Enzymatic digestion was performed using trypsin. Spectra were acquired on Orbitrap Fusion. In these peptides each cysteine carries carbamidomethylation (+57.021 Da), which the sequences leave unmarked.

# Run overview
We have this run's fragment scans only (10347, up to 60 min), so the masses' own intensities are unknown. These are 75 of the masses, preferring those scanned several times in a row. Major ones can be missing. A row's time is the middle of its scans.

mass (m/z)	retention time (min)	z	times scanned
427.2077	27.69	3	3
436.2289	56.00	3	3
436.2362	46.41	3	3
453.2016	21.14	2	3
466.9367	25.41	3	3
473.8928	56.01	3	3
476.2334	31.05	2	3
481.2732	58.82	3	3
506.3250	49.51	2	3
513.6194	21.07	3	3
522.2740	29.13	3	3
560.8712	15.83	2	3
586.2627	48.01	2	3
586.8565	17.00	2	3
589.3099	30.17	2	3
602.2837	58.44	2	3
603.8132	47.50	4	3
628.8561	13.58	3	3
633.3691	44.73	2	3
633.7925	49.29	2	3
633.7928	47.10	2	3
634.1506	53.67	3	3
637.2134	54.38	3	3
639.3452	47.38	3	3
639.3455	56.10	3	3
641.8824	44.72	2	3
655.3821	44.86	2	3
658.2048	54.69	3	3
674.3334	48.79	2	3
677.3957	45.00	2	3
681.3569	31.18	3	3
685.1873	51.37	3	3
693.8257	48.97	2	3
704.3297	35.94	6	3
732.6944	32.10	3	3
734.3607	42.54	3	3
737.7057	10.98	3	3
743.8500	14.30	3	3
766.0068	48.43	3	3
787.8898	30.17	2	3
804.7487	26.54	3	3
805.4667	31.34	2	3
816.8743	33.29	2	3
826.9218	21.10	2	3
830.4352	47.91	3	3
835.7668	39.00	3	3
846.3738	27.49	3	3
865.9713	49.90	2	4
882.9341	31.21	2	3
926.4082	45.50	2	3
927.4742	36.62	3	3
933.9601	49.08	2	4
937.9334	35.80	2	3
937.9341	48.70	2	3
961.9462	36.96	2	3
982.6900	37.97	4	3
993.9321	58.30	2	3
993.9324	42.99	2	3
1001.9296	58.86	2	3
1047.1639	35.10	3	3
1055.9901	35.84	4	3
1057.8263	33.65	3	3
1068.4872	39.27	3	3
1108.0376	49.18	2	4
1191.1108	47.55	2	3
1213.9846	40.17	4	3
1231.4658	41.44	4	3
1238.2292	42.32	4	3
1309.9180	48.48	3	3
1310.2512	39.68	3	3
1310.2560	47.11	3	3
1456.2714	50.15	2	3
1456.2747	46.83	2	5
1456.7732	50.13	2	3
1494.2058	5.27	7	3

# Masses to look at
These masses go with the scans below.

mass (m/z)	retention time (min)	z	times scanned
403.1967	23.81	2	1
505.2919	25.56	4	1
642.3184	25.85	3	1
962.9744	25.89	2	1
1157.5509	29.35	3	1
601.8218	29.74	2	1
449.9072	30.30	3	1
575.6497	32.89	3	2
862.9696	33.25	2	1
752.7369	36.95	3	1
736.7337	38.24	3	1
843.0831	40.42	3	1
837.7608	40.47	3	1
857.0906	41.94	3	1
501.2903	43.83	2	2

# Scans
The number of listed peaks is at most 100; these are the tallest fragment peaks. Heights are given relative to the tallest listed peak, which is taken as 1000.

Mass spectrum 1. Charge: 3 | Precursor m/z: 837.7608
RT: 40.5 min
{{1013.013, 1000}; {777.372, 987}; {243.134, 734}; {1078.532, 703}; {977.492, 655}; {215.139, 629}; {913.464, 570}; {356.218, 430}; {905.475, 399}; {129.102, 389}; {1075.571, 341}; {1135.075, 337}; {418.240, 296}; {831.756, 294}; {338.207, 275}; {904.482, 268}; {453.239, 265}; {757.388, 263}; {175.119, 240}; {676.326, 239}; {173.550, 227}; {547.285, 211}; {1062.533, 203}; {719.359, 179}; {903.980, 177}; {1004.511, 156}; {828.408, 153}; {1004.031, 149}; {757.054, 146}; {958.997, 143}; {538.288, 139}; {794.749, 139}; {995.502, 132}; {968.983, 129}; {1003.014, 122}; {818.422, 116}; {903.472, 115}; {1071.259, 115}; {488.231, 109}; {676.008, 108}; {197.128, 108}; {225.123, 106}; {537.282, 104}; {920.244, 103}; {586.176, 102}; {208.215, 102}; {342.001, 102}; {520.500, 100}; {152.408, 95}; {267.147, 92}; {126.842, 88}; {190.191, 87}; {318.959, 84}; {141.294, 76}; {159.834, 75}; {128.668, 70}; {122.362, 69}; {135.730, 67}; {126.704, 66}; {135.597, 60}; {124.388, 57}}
Ions assigned: 175.119 y1, 215.139 a2, 225.123 b2-H2O, 243.134 b2, 338.207 b3-H2O, 356.218 b3, 418.240 y4, 453.239 y8^2, 488.231 int(KTEE), 538.288 y10^2, 547.285 y5, 676.326 y6, 719.359 y21^3, 757.054 y22^3, 757.388 y22^3 isotope, 777.372 y7, 794.749 y23^3, 828.408 y16^2, 831.756 p-H2O^3, 905.475 y8, 913.464 y18^2, 968.983 y19-NH3^2, 977.492 y19^2, 1013.013 y20^2, 1075.571 y10, 1078.532 y21^2, 1135.075 y22^2
Likeliest peptide: ELLMAQGLSASALEGLKTEEGSVR with a sodium ion in place of a proton (+21.982 Da); the site is not settled
Posterior probability: 0.90
Lower-ranked matches: -

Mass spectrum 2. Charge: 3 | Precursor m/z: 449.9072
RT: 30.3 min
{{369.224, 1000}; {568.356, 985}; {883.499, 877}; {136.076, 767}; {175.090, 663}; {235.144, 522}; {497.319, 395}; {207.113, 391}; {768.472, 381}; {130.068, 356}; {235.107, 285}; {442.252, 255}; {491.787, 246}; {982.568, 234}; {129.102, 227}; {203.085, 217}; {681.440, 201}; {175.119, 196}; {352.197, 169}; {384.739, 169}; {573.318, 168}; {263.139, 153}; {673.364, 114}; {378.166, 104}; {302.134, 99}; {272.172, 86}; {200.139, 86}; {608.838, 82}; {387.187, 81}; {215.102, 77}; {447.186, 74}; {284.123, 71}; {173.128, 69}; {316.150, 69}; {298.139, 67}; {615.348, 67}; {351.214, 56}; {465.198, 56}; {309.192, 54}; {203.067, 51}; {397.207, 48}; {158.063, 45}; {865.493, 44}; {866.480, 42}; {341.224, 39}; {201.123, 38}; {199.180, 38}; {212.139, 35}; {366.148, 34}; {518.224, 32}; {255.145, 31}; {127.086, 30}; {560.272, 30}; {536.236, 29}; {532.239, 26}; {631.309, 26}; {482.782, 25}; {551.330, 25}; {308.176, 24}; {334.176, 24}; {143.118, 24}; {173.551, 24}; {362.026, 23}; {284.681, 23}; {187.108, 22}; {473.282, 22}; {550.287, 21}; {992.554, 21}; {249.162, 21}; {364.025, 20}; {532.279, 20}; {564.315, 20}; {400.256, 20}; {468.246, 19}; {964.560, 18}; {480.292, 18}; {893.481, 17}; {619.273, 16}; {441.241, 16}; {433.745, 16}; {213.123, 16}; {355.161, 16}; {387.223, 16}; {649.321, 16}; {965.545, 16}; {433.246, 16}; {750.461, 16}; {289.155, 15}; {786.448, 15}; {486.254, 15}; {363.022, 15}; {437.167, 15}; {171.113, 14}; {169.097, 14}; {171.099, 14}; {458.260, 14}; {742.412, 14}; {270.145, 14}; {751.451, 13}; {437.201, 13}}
Ions assigned: 136.076 Imm-Y, 173.128 int(SI-CO), 175.090 a2, 175.119 y1, 187.108 int(VD-CO), 200.139 int(AK), 201.123 int(SI), 203.067 int(DS), 203.085 b2, 207.113 int(AY-CO), 215.102 int(VD), 235.107 int(AY), 235.144 int(YV-CO), 249.162 y4^2, 255.145 y2-NH3, 263.139 int(YV), 272.172 y2, 284.123 int(VDS-H2O), 284.681 y5^2, 298.139 int(DSI-H2O), 302.134 int(VDS), 316.150 int(DSI), 334.176 int(AYV), 341.224 y6^2, 351.214 y3-H2O, 352.197 y3-NH3, 366.148 b3, 369.224 y3, 378.166 int(YVD), 384.739 y7^2, 387.187 int(DSIA), 400.256 int(SIAK), 433.246 y8-H2O^2, 433.745 y8-NH3^2, 442.252 y8^2, 465.198 int(YVDS), 480.292 y4-NH3, 482.782 y9-H2O^2, 491.787 y9^2, 497.319 y4, 551.330 y5-NH3, 564.315 y10-H2O^2, 568.356 y5, 573.318 y10^2, 608.838 y11^2, 681.440 y6, 750.461 y7-H2O, 751.451 y7-NH3, 768.472 y7, 865.493 y8-H2O, 866.480 y8-NH3, 883.499 y8, 964.560 y9-H2O, 965.545 y9-NH3, 982.568 y9
Likeliest peptide: MAYVDSIAKPPR
Posterior probability: 0.99
Lower-ranked matches: -

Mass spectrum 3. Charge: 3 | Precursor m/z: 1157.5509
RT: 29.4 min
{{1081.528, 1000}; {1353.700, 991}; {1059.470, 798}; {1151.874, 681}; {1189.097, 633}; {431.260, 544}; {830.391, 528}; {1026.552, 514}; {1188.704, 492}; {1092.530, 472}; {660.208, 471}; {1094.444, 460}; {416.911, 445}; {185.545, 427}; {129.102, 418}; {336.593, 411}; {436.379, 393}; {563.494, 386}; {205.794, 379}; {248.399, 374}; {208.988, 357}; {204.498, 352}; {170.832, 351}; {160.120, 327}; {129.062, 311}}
Ions assigned: 129.102 y1-H2O, 431.260 y4, 1026.552 y10, 1059.470 b18^2, 1094.444 b9, 1151.874 p-NH3^3, 1189.097 y22^2, 1353.700 y13
Likeliest peptide: NDNQDYKSEPYKSESGFKPTEPAQEAVGQVK
Posterior probability: 0.60
Lower-ranked matches: -

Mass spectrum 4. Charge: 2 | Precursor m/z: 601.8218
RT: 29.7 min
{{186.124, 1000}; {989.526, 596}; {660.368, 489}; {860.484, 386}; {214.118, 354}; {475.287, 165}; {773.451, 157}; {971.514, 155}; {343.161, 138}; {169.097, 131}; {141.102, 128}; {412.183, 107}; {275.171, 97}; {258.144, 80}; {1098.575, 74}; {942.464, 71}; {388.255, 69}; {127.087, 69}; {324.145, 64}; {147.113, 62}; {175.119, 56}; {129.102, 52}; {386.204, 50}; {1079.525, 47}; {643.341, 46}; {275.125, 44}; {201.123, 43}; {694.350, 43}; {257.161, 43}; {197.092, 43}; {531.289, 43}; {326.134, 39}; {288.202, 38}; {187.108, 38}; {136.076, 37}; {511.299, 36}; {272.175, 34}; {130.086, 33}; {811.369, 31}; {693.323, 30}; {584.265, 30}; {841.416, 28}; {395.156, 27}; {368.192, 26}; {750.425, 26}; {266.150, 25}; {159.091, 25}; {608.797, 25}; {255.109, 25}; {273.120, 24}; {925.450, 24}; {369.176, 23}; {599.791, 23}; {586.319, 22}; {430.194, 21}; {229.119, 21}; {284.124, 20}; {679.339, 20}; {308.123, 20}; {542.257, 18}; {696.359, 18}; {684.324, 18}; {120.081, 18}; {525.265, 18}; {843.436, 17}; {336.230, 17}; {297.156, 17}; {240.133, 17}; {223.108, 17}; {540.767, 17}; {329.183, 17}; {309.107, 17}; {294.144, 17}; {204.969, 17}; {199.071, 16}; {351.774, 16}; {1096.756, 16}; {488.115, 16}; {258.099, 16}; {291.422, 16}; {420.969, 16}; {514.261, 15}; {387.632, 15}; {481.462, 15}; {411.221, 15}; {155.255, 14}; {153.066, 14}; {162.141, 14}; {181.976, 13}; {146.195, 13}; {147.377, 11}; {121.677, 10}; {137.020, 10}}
Ions assigned: 129.102 y1-H2O, 130.086 y1-NH3, 147.113 y1, 186.124 a2, 197.092 b2-NH3, 201.123 int(SI), 214.118 b2, 229.119 int(VE), 255.109 int(GQS-H2O), 257.161 y2-H2O, 258.144 y2-NH3, 273.120 int(GQS), 275.171 y2, 326.134 b3-NH3, 329.183 int(QSL), 343.161 b3, 386.204 int(SIGQ), 388.255 y3, 412.183 b4-H2O, 430.194 b4, 475.287 y4, 525.265 b5-H2O, 586.319 y5-NH3, 643.341 y6-NH3, 660.368 y6, 773.451 y7, 860.484 y8, 971.514 y9-H2O, 989.526 y9
Likeliest peptide: NVESIGQSLQK
Posterior probability: 0.99
Lower-ranked matches: -

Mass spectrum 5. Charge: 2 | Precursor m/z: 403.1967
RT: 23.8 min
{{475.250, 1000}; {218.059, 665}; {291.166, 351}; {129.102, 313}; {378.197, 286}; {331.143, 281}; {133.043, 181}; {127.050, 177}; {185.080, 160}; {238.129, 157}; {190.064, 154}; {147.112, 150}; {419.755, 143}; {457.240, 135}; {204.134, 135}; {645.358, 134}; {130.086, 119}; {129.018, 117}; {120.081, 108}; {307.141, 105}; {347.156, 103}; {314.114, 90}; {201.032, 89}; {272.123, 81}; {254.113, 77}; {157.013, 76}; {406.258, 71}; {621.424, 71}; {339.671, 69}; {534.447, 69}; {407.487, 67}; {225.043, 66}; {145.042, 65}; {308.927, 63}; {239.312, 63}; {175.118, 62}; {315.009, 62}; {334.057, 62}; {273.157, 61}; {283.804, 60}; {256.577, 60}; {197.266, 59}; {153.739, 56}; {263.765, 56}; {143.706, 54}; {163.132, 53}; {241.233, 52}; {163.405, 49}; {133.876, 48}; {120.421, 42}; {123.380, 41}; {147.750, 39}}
Ions assigned: 129.102 y1-H2O, 130.086 y1-NH3, 133.043 a1, 147.112 y1, 190.064 a2, 204.134 y2, 218.059 b2, 238.129 y5^2, 254.113 int(PSS-H2O), 272.123 int(PSS), 273.157 y3-H2O, 291.166 y3, 331.143 b3, 378.197 y4, 457.240 y5-H2O, 475.250 y5, 645.358 y7
Likeliest peptide: CGLPSSGK
Posterior probability: 0.99
Lower-ranked matches: -

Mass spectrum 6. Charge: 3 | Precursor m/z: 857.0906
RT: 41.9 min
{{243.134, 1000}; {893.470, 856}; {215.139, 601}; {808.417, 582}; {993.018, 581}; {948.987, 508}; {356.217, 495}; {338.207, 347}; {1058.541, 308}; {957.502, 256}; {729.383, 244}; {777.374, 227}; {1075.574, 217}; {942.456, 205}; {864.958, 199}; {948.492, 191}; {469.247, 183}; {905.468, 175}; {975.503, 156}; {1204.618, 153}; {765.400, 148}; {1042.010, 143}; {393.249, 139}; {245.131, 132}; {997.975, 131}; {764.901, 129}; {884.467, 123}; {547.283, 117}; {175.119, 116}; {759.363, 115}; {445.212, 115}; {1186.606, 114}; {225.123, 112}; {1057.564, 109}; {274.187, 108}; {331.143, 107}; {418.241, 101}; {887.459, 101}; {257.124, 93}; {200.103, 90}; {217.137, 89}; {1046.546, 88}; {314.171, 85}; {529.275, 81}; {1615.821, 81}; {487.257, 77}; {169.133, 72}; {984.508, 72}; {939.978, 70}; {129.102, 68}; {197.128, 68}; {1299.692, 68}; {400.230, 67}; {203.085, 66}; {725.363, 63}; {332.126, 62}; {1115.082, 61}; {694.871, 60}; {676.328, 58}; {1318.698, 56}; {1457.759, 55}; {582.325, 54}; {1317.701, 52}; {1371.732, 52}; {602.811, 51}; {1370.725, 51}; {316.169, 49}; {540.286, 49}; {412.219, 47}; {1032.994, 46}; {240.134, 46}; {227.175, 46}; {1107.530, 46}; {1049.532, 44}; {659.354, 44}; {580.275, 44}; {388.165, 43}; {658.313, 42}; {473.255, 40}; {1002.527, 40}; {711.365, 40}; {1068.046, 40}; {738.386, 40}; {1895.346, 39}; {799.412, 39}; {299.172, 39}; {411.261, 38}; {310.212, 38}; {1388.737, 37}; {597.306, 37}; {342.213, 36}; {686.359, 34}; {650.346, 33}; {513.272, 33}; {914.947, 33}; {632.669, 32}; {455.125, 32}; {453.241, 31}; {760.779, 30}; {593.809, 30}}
Relative to scan 1, the neutral mass is about 57.99 Da heavier. Recurring here: that scan's y1, y4, y5, y6, y7, y8, y8^2 and y10. Shifted by that mass, divided by the ion's charge: scan 1's y18^2 to 942.456, y20^2 to 1042.010, y21^2 to 1107.530.
Ions assigned: 175.119 y1, 200.103 int(AQ), 203.085 int(MA), 215.139 a2, 217.137 int(LM-CO), 225.123 b2-H2O, 227.175 int(LL), 243.134 b2, 245.131 int(LM), 257.124 int(AQG), 274.187 y2, 299.172 int(QGL), 314.171 int(ALE), 316.169 int(LMA), 331.143 int(MAQ), 338.207 b3-H2O, 356.217 b3, 388.165 int(MAQG), 400.230 y4-H2O, 418.241 y4, 453.241 y8^2, 469.247 b4-H2O, 487.257 b4, 529.275 y5-H2O, 540.286 b5-H2O, 547.283 y5, 593.809 y11-H2O^2, 602.811 y11^2, 650.346 y12-H2O^2, 658.313 y6-H2O, 659.354 y12^2, 676.328 y6, 686.359 b6, 694.871 y13^2, 725.363 b7-H2O, 729.383 y14-H3PO4^2, 759.363 y7-H2O, 764.901 y15-H3PO4^2, 765.400 y15-H3PO4^2 isotope, 777.374 y7, 808.417 y16-H3PO4^2, 864.958 y17-H3PO4^2, 887.459 y8-H2O, 893.470 y18-H3PO4^2, 905.468 y8, 942.456 y18^2, 957.502 y19-H3PO4^2, 993.018 y20-H3PO4^2, 997.975 y19-NH3^2, 1032.994 y20-H2O^2, 1042.010 y20^2, 1057.564 y10-H2O, 1058.541 y10-NH3, 1075.574 y10, 1107.530 y21^2, 1115.082 y22-H3PO4^2, 1186.606 y11-H2O, 1204.618 y11, 1299.692 y12-H2O, 1317.701 y12, 1318.698 y12 isotope, 1370.725 y13-H2O, 1371.732 y13-H2O isotope, 1388.737 y13, 1457.759 y14-H3PO4, 1615.821 y16-H3PO4
Likeliest peptide: ELLMAQGLSAS[+79.9663]ALEGLKTEEGSVR
Posterior probability: 0.98
Lower-ranked matches: -

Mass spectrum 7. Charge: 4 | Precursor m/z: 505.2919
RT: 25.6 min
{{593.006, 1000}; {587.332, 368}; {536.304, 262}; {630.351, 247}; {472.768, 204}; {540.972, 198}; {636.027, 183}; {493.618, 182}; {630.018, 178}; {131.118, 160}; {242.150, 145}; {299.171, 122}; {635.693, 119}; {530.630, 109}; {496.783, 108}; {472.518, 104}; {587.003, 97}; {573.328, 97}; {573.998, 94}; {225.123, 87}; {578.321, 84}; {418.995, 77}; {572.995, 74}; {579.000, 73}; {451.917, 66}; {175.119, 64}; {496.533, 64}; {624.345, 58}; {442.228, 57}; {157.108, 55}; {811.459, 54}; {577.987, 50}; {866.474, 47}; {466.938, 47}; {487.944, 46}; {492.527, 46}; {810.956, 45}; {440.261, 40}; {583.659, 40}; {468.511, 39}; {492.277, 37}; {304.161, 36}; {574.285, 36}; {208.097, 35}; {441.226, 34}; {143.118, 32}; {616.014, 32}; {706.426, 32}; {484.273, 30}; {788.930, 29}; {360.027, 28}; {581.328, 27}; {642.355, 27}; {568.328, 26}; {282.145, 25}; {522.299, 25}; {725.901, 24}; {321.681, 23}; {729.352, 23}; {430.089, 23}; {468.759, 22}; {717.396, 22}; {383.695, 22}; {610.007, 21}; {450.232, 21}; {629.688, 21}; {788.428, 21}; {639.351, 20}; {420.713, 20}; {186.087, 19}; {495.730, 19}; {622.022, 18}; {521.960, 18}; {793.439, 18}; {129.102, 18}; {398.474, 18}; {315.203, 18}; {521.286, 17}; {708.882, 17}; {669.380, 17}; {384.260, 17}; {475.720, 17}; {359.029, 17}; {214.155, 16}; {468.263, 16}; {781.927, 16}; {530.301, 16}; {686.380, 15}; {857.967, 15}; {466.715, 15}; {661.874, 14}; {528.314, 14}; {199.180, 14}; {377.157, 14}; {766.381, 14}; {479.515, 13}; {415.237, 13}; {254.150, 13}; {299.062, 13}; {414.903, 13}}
Ions assigned: none made
Likeliest peptide: no reliable match

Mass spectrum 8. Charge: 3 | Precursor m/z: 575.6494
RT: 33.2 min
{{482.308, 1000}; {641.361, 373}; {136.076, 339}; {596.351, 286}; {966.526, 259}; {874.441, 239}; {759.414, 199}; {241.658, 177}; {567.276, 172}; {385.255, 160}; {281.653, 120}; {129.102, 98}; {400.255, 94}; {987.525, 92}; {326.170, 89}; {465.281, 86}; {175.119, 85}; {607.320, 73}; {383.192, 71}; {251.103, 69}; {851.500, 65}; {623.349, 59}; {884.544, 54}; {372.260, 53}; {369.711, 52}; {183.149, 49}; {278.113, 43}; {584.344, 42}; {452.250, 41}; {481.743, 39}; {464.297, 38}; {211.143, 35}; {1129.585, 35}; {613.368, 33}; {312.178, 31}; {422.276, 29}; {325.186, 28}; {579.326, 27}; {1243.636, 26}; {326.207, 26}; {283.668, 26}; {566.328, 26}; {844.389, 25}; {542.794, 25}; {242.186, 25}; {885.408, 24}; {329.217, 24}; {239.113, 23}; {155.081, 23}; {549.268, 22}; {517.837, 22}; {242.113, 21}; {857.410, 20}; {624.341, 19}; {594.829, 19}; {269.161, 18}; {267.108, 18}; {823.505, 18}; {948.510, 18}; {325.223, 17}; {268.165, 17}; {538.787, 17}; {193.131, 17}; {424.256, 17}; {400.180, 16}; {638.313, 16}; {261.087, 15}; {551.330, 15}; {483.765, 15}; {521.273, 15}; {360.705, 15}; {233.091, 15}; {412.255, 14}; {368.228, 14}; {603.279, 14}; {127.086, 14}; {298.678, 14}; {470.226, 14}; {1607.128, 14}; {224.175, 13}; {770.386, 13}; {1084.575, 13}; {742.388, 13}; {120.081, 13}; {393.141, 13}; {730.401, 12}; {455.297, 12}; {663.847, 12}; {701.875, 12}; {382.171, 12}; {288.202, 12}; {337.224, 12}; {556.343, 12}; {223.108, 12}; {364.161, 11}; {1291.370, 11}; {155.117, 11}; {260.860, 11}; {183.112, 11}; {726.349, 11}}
Ions assigned: 127.086 int(GP-CO), 136.076 Imm-Y, 155.081 int(GP), 175.119 y1, 183.149 int(PL-CO), 193.131 y3^2, 211.143 int(PL), 224.175 b2-H2O, 241.658 y4^2, 242.113 int(PSG), 242.186 b2, 268.165 int(GPL), 278.113 int(YN), 283.668 b6-H2O^2, 288.202 y2, 298.678 y5^2, 312.178 b7-H2O^2, 326.170 int(PLD), 329.217 b3, 360.705 b8-H2O^2, 368.228 y3-NH3, 369.711 b8^2, 372.260 a4, 383.192 int(GPLD), 385.255 y3, 393.141 int(DYN), 400.255 b4, 452.250 int(PSGPL), 464.297 y4-H2O, 465.281 y4-NH3, 482.308 y4, 483.765 b10^2, 542.794 y9^2, 556.343 a6, 566.328 b6-H2O, 567.276 int(PSGPLD), 579.326 y5-NH3, 584.344 b6, 596.351 y5, 603.279 int(PLDYN), 613.368 a7, 623.349 b7-H2O, 624.341 b7-NH3, 641.361 b7, 759.414 y6, 823.505 a9, 851.500 b9, 857.410 y7-NH3, 874.441 y7, 948.510 b10-H2O, 966.526 b10, 987.525 y8, 1084.575 y9, 1129.585 b11, 1243.636 b12
Likeliest peptide: KISAPSGPLDYNPPLR
Posterior probability: 0.99
Lower-ranked matches: -

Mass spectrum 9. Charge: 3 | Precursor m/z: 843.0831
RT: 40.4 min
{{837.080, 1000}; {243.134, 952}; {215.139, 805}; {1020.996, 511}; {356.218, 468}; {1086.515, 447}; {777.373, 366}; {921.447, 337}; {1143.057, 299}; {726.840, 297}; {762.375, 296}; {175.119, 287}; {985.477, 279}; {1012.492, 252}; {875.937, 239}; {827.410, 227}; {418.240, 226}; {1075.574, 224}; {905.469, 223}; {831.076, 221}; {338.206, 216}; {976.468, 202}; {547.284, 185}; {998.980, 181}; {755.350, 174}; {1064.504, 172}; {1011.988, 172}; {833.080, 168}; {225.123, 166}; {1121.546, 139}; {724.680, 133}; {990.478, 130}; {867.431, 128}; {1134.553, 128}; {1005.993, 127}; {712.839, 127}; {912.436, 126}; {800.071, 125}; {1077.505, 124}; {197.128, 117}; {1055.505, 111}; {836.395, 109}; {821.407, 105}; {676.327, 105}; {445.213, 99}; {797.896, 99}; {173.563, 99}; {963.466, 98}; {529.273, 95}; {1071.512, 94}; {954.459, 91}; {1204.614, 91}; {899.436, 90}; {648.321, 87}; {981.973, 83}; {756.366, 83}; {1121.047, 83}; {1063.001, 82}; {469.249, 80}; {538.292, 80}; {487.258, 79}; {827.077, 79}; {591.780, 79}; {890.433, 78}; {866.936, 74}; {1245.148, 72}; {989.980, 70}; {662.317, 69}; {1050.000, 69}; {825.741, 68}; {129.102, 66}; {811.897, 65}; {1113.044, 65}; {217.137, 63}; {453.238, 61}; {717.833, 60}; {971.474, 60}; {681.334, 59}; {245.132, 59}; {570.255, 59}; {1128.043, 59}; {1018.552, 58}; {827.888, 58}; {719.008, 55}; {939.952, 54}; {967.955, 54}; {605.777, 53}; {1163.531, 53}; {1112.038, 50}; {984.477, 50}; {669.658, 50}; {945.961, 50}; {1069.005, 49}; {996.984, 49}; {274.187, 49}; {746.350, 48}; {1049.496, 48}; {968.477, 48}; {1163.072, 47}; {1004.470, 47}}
Compared with scan 1, this peptide measures about 15.97 Da heavier. The peaks in common include that scan's y4, y5, y6, y7, y8, y8^2, y10 and y10^2. Moved by the same mass, divided by the ion's charge: that scan's y16^2 to 836.395, y18^2 to 921.447, y19^2 to 985.477, y20^2 to 1020.996, y21^2 to 1086.515.
Ions assigned: 175.119 y1, 215.139 a2, 217.137 int(LM-CO), 225.123 b2-H2O, 243.134 b2, 245.132 int(LM), 274.187 y2, 338.206 b3-H2O, 356.218 b3, 418.240 y4, 453.238 y8^2, 469.249 b4-H2O, 487.258 b4, 529.273 y5-H2O, 538.292 y10^2, 547.284 y5, 676.327 y6, 724.680 y21^3, 762.375 y22^3, 777.373 y7, 800.071 y23^3, 827.888 y16-NH3^2, 836.395 y16^2, 837.080 p-H2O^3, 866.936 b17-H2O^2, 867.431 b17-NH3^2, 875.937 b17^2, 905.469 y8, 912.436 y18-H2O^2, 921.447 y18^2, 976.468 y19-H2O^2, 981.973 b19-H2O^2, 985.477 y19^2, 1011.988 y20-H2O^2, 1012.492 y20-NH3^2, 1018.552 y9, 1020.996 y20^2, 1055.505 b20^2, 1075.574 y10, 1077.505 y21-H2O^2, 1086.515 y21^2, 1134.553 y22-NH3^2, 1143.057 y22^2
Likeliest peptide: ELLMAQGLSASALEGLKTEEGSVR, carrying a calcium ion in place of two protons (+37.947 Da) at an undetermined site
Posterior probability: 0.90
Lower-ranked matches: -

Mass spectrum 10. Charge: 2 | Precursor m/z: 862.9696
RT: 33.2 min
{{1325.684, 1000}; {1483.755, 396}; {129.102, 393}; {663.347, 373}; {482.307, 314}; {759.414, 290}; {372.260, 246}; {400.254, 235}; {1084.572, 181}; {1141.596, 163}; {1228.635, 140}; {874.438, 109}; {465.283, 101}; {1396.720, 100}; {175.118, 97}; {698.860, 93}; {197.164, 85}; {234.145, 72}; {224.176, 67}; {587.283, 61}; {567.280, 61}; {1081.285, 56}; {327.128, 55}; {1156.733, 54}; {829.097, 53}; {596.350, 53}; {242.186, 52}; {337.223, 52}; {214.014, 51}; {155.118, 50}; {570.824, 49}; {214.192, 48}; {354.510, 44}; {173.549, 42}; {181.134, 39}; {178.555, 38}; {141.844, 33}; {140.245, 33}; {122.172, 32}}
Same neutral mass as scan 8, at another charge and at about the same time. The peaks in common include that scan's b2, b4, y1, y4, y5, y6, y7 and y9.
Ions assigned: 175.118 y1, 214.192 a2, 224.176 b2-H2O, 242.186 b2, 372.260 a4, 400.254 b4, 465.283 y4-NH3, 482.307 y4, 596.350 y5, 663.347 y12^2, 698.860 y13^2, 759.414 y6, 874.438 y7, 1084.572 y9, 1141.596 y10, 1228.635 y11, 1325.684 y12, 1396.720 y13, 1483.755 y14
Likeliest peptide: KISAPSGPLDYNPPLR
Posterior probability: 0.99
Lower-ranked matches: -

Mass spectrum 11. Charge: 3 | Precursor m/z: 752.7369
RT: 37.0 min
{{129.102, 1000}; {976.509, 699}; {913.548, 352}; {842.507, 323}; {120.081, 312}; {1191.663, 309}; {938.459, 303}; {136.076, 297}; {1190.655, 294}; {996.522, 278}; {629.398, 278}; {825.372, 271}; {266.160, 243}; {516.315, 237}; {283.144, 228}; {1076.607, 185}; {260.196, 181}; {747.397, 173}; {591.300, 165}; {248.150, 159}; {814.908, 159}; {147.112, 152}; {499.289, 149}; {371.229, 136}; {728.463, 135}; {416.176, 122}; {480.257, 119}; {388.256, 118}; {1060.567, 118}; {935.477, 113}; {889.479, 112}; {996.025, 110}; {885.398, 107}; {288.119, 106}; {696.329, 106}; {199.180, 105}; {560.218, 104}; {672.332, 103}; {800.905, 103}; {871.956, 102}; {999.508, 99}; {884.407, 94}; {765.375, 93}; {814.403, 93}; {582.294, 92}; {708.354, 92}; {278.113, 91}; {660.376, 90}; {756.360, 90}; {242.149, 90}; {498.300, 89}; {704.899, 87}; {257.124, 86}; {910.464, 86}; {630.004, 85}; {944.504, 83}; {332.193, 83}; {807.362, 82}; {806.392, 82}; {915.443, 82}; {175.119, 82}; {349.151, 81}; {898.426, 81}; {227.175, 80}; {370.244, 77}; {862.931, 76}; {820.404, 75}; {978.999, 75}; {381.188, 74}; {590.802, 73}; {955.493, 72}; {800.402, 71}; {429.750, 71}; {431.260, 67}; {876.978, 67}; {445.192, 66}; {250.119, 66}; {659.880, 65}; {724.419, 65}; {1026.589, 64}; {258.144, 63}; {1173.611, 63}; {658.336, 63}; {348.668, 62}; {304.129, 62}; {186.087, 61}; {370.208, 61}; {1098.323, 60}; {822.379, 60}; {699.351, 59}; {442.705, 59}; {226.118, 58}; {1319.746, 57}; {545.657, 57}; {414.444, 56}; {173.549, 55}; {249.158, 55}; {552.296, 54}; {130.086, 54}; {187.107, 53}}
Ions assigned: 129.102 y1-H2O, 130.086 y1-NH3, 136.076 Imm-Y, 147.112 y1, 248.150 b2-H2O, 260.196 y2, 266.160 b2, 348.668 b6^2, 349.151 int(NYA), 370.208 int(IQQ), 370.244 y3-H2O, 371.229 y3-NH3, 381.188 b3, 388.256 y3, 445.192 int(VTDE), 480.257 b4, 498.300 y4-H2O, 499.289 y4-NH3, 516.315 y4, 582.294 b10-NH3^2, 590.802 b10^2, 629.398 y5, 659.880 y11^2, 660.376 y11^2 isotope, 672.332 b11^2, 696.329 b6, 728.463 y6, 756.360 b13-NH3^2, 807.362 b7-H2O, 814.403 b14^2, 814.908 b14^2 isotope, 825.372 b7, 842.507 y7, 910.464 a8, 913.548 y8, 938.459 b8, 996.025 y17^2, 1076.607 y9, 1173.611 y10-NH3, 1190.655 y10, 1191.663 y10 isotope
Likeliest peptide: HKDVTDELKNYANVIQQLK
Posterior probability: 0.99
Lower-ranked matches: -

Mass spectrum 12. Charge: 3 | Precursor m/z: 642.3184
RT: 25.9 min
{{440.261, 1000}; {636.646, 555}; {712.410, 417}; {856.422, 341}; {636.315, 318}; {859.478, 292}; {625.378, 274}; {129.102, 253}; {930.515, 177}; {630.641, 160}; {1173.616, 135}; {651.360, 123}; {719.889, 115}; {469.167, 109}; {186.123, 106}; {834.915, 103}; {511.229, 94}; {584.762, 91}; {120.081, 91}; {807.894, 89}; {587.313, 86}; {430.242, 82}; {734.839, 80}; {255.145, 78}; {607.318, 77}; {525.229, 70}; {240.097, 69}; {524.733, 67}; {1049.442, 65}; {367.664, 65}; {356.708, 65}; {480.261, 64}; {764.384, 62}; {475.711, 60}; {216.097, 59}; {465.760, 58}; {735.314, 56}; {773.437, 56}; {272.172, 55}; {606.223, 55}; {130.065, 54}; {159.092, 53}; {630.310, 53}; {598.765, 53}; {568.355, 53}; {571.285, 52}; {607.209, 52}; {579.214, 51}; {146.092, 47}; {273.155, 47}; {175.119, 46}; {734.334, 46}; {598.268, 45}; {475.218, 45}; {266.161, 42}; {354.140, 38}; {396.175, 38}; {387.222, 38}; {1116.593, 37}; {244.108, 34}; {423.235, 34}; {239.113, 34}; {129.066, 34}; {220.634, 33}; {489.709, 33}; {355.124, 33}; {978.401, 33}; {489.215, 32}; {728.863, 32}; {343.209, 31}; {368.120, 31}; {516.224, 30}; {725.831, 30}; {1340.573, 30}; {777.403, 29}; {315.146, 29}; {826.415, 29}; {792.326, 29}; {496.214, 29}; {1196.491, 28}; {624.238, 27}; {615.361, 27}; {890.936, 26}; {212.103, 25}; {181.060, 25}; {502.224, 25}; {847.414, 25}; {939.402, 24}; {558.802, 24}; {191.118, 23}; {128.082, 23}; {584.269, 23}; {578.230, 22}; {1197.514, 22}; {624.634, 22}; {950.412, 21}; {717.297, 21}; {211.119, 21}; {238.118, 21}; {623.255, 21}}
Ions assigned: 120.081 Imm-F, 159.092 Imm-W, 175.119 y1, 186.123 int(KG), 220.634 y4^2, 239.113 b2-H2O, 240.097 b2-NH3, 244.108 int(GW), 255.145 y2-NH3, 266.161 int(HK), 272.172 y2, 273.155 int(SGK), 315.146 int(GWA), 343.209 y3, 354.140 b3-H2O, 355.124 b3-NH3, 356.708 y7^2, 367.664 b6-H2O^2, 368.120 int(DDH), 396.175 b7-H2O^2, 423.235 y4-NH3, 430.242 y8^2, 440.261 y4, 465.760 y9^2, 469.167 b4-H2O, 489.215 b8-H2O^2, 489.709 b8-NH3^2, 496.214 int(DDHK), 524.733 b9-H2O^2, 525.229 b9-NH3^2, 558.802 y10^2, 568.355 y5, 587.313 y11^2, 598.268 b10-H2O^2, 598.765 b10-NH3^2, 606.223 b5-H2O, 607.209 b5-NH3, 624.238 b5, 625.378 y6, 636.315 p-H2O^3, 636.646 p-NH3^3, 651.360 y12^2, 712.410 y7, 719.889 y13^2, 734.839 b13-NH3^2, 777.403 y14^2, 792.326 b7-NH3, 834.915 y15^2, 859.478 y8, 930.515 y9, 978.401 b8-NH3, 1049.442 b9-NH3, 1116.593 y10, 1173.616 y11, 1340.573 b12-NH3
Likeliest peptide: QQDDHKGWAFSGKPAPR
Posterior probability: 0.99
Lower-ranked matches: -

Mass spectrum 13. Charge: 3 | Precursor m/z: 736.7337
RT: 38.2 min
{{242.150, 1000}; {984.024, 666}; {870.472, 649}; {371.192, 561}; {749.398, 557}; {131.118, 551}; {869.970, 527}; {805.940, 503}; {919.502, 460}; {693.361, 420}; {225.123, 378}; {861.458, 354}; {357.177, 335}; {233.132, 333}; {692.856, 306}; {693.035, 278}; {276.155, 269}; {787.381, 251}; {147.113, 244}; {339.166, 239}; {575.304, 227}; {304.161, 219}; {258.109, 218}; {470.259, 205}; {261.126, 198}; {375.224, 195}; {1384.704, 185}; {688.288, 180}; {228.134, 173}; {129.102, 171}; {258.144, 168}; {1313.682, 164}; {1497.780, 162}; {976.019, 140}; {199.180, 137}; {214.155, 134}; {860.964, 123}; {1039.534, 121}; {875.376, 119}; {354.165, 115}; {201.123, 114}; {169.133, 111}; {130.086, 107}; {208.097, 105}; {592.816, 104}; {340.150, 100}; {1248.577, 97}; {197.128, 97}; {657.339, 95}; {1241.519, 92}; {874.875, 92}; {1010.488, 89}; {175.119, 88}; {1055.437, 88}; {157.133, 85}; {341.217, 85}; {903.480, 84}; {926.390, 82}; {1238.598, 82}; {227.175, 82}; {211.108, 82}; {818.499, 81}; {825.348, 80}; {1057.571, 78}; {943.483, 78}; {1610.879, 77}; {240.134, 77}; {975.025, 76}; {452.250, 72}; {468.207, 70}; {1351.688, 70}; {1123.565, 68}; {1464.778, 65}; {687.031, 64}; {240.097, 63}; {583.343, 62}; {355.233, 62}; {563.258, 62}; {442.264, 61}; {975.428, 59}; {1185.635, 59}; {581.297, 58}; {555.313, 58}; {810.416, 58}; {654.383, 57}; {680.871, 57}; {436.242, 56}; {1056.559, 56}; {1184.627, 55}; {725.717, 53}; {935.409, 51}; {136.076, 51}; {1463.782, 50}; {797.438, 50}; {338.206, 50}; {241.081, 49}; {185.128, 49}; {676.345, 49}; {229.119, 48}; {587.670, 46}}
Ions assigned: 129.102 y1-H2O, 130.086 y1-NH3, 147.113 y1, 157.133 int(LA-CO), 185.128 int(LA), 199.180 int(LL-CO), 201.123 int(EV-CO), 211.108 int(EV-H2O), 214.155 a2, 225.123 b2-NH3, 227.175 int(LL), 228.134 int(VQ), 229.119 int(EV), 240.097 int(QE-H2O), 242.150 b2, 258.109 int(QE), 258.144 y2-H2O, 276.155 y2, 339.166 int(QEV-H2O), 341.217 int(VQL), 354.165 b3-NH3, 355.233 int(QLL), 357.177 int(QEV), 371.192 b3, 375.224 y3, 442.264 a4, 452.250 b4-H2O, 470.259 b4, 575.304 y5, 581.297 b5-NH3, 592.816 y10^2, 657.339 y11^2, 692.856 y12^2, 693.361 y12^2 isotope, 749.398 y13^2, 787.381 y7, 805.940 y14^2, 860.964 y15-H2O^2, 861.458 y15-NH3^2, 869.970 y15^2, 870.472 y15^2 isotope, 919.502 y16^2, 943.483 y8, 975.025 y17-H2O^2, 984.024 y17^2, 1039.534 y9-NH3, 1056.559 y9, 1184.627 y10, 1185.635 y10 isotope, 1384.704 y12, 1497.780 y13, 1610.879 y14
Likeliest peptide: LQEVQLLAEQLRPDAEVEK
Posterior probability: 0.99
Lower-ranked matches: -

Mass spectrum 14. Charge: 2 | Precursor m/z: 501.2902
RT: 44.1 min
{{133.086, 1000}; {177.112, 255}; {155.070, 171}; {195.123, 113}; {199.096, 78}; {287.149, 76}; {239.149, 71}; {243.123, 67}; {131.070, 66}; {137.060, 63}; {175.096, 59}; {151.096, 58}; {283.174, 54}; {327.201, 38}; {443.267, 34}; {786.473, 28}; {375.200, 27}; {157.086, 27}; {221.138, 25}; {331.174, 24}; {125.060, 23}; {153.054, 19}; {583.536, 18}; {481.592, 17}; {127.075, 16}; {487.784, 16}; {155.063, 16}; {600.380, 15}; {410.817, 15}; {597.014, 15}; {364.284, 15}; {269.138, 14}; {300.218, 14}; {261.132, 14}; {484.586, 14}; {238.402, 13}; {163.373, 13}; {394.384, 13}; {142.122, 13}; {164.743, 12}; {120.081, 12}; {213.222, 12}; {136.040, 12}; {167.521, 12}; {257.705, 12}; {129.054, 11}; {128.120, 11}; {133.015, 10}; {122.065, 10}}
Ions assigned: none made
Likeliest peptide: unassigned

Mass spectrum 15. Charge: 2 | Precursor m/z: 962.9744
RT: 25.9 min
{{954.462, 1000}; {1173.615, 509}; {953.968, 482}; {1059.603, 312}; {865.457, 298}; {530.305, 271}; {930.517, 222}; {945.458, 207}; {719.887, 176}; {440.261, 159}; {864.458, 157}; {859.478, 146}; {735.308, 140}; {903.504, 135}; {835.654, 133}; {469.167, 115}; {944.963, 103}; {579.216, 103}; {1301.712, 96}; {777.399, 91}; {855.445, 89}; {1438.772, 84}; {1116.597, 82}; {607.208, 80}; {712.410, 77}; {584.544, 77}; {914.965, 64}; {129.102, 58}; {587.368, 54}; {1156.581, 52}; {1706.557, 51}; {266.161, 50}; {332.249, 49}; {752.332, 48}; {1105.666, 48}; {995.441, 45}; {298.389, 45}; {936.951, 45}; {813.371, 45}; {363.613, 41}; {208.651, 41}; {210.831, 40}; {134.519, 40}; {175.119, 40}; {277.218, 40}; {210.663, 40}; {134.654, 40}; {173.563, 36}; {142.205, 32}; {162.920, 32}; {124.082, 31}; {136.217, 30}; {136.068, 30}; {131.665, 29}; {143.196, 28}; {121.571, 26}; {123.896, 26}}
Same neutral mass as scan 12, at another charge and at about the same time. Recurring here: scan 12's y4, y7, y8, y9, y10, y11, y13^2 and y14^2.
Ions assigned: 175.119 y1, 266.161 int(HK), 440.261 y4, 469.167 b4-H2O, 607.208 b5-NH3, 712.410 y7, 719.887 y13^2, 735.308 b6-NH3, 752.332 b6, 777.399 y14^2, 859.478 y8, 930.517 y9, 953.968 p-H2O^2, 954.462 p-NH3^2, 995.441 b8, 1116.597 y10, 1156.581 y11-NH3, 1173.615 y11, 1301.712 y12, 1438.772 y13
Likeliest peptide: QQDDHKGWAFSGKPAPR
Posterior probability: 0.99
Lower-ranked matches: -

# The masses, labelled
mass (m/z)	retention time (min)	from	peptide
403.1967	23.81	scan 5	CGLPSSGK
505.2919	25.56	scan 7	unlabelled
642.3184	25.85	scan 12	QQDDHKGWAFSGKPAPR
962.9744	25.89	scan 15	QQDDHKGWAFSGKPAPR
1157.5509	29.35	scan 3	NDNQDYKSEPYKSESGFKPTEPAQEAVGQVK (uncertain)
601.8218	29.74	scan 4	NVESIGQSLQK
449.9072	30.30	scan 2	MAYVDSIAKPPR
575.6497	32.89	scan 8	KISAPSGPLDYNPPLR
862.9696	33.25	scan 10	KISAPSGPLDYNPPLR
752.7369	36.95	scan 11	HKDVTDELKNYANVIQQLK
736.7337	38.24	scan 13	LQEVQLLAEQLRPDAEVEK
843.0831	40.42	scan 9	ELLMAQGLSASALEGLKTEEGSVR with a calcium ion in place of two protons (+37.947 Da); the site is not settled
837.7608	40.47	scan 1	ELLMAQGLSASALEGLKTEEGSVR with a sodium ion in place of a proton (+21.982 Da) (unlocalised)
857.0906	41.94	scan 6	ELLMAQGLSAS[+79.9663]ALEGLKTEEGSVR
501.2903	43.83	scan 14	likely an ethoxylated polymer, in a series with steps of C2H4O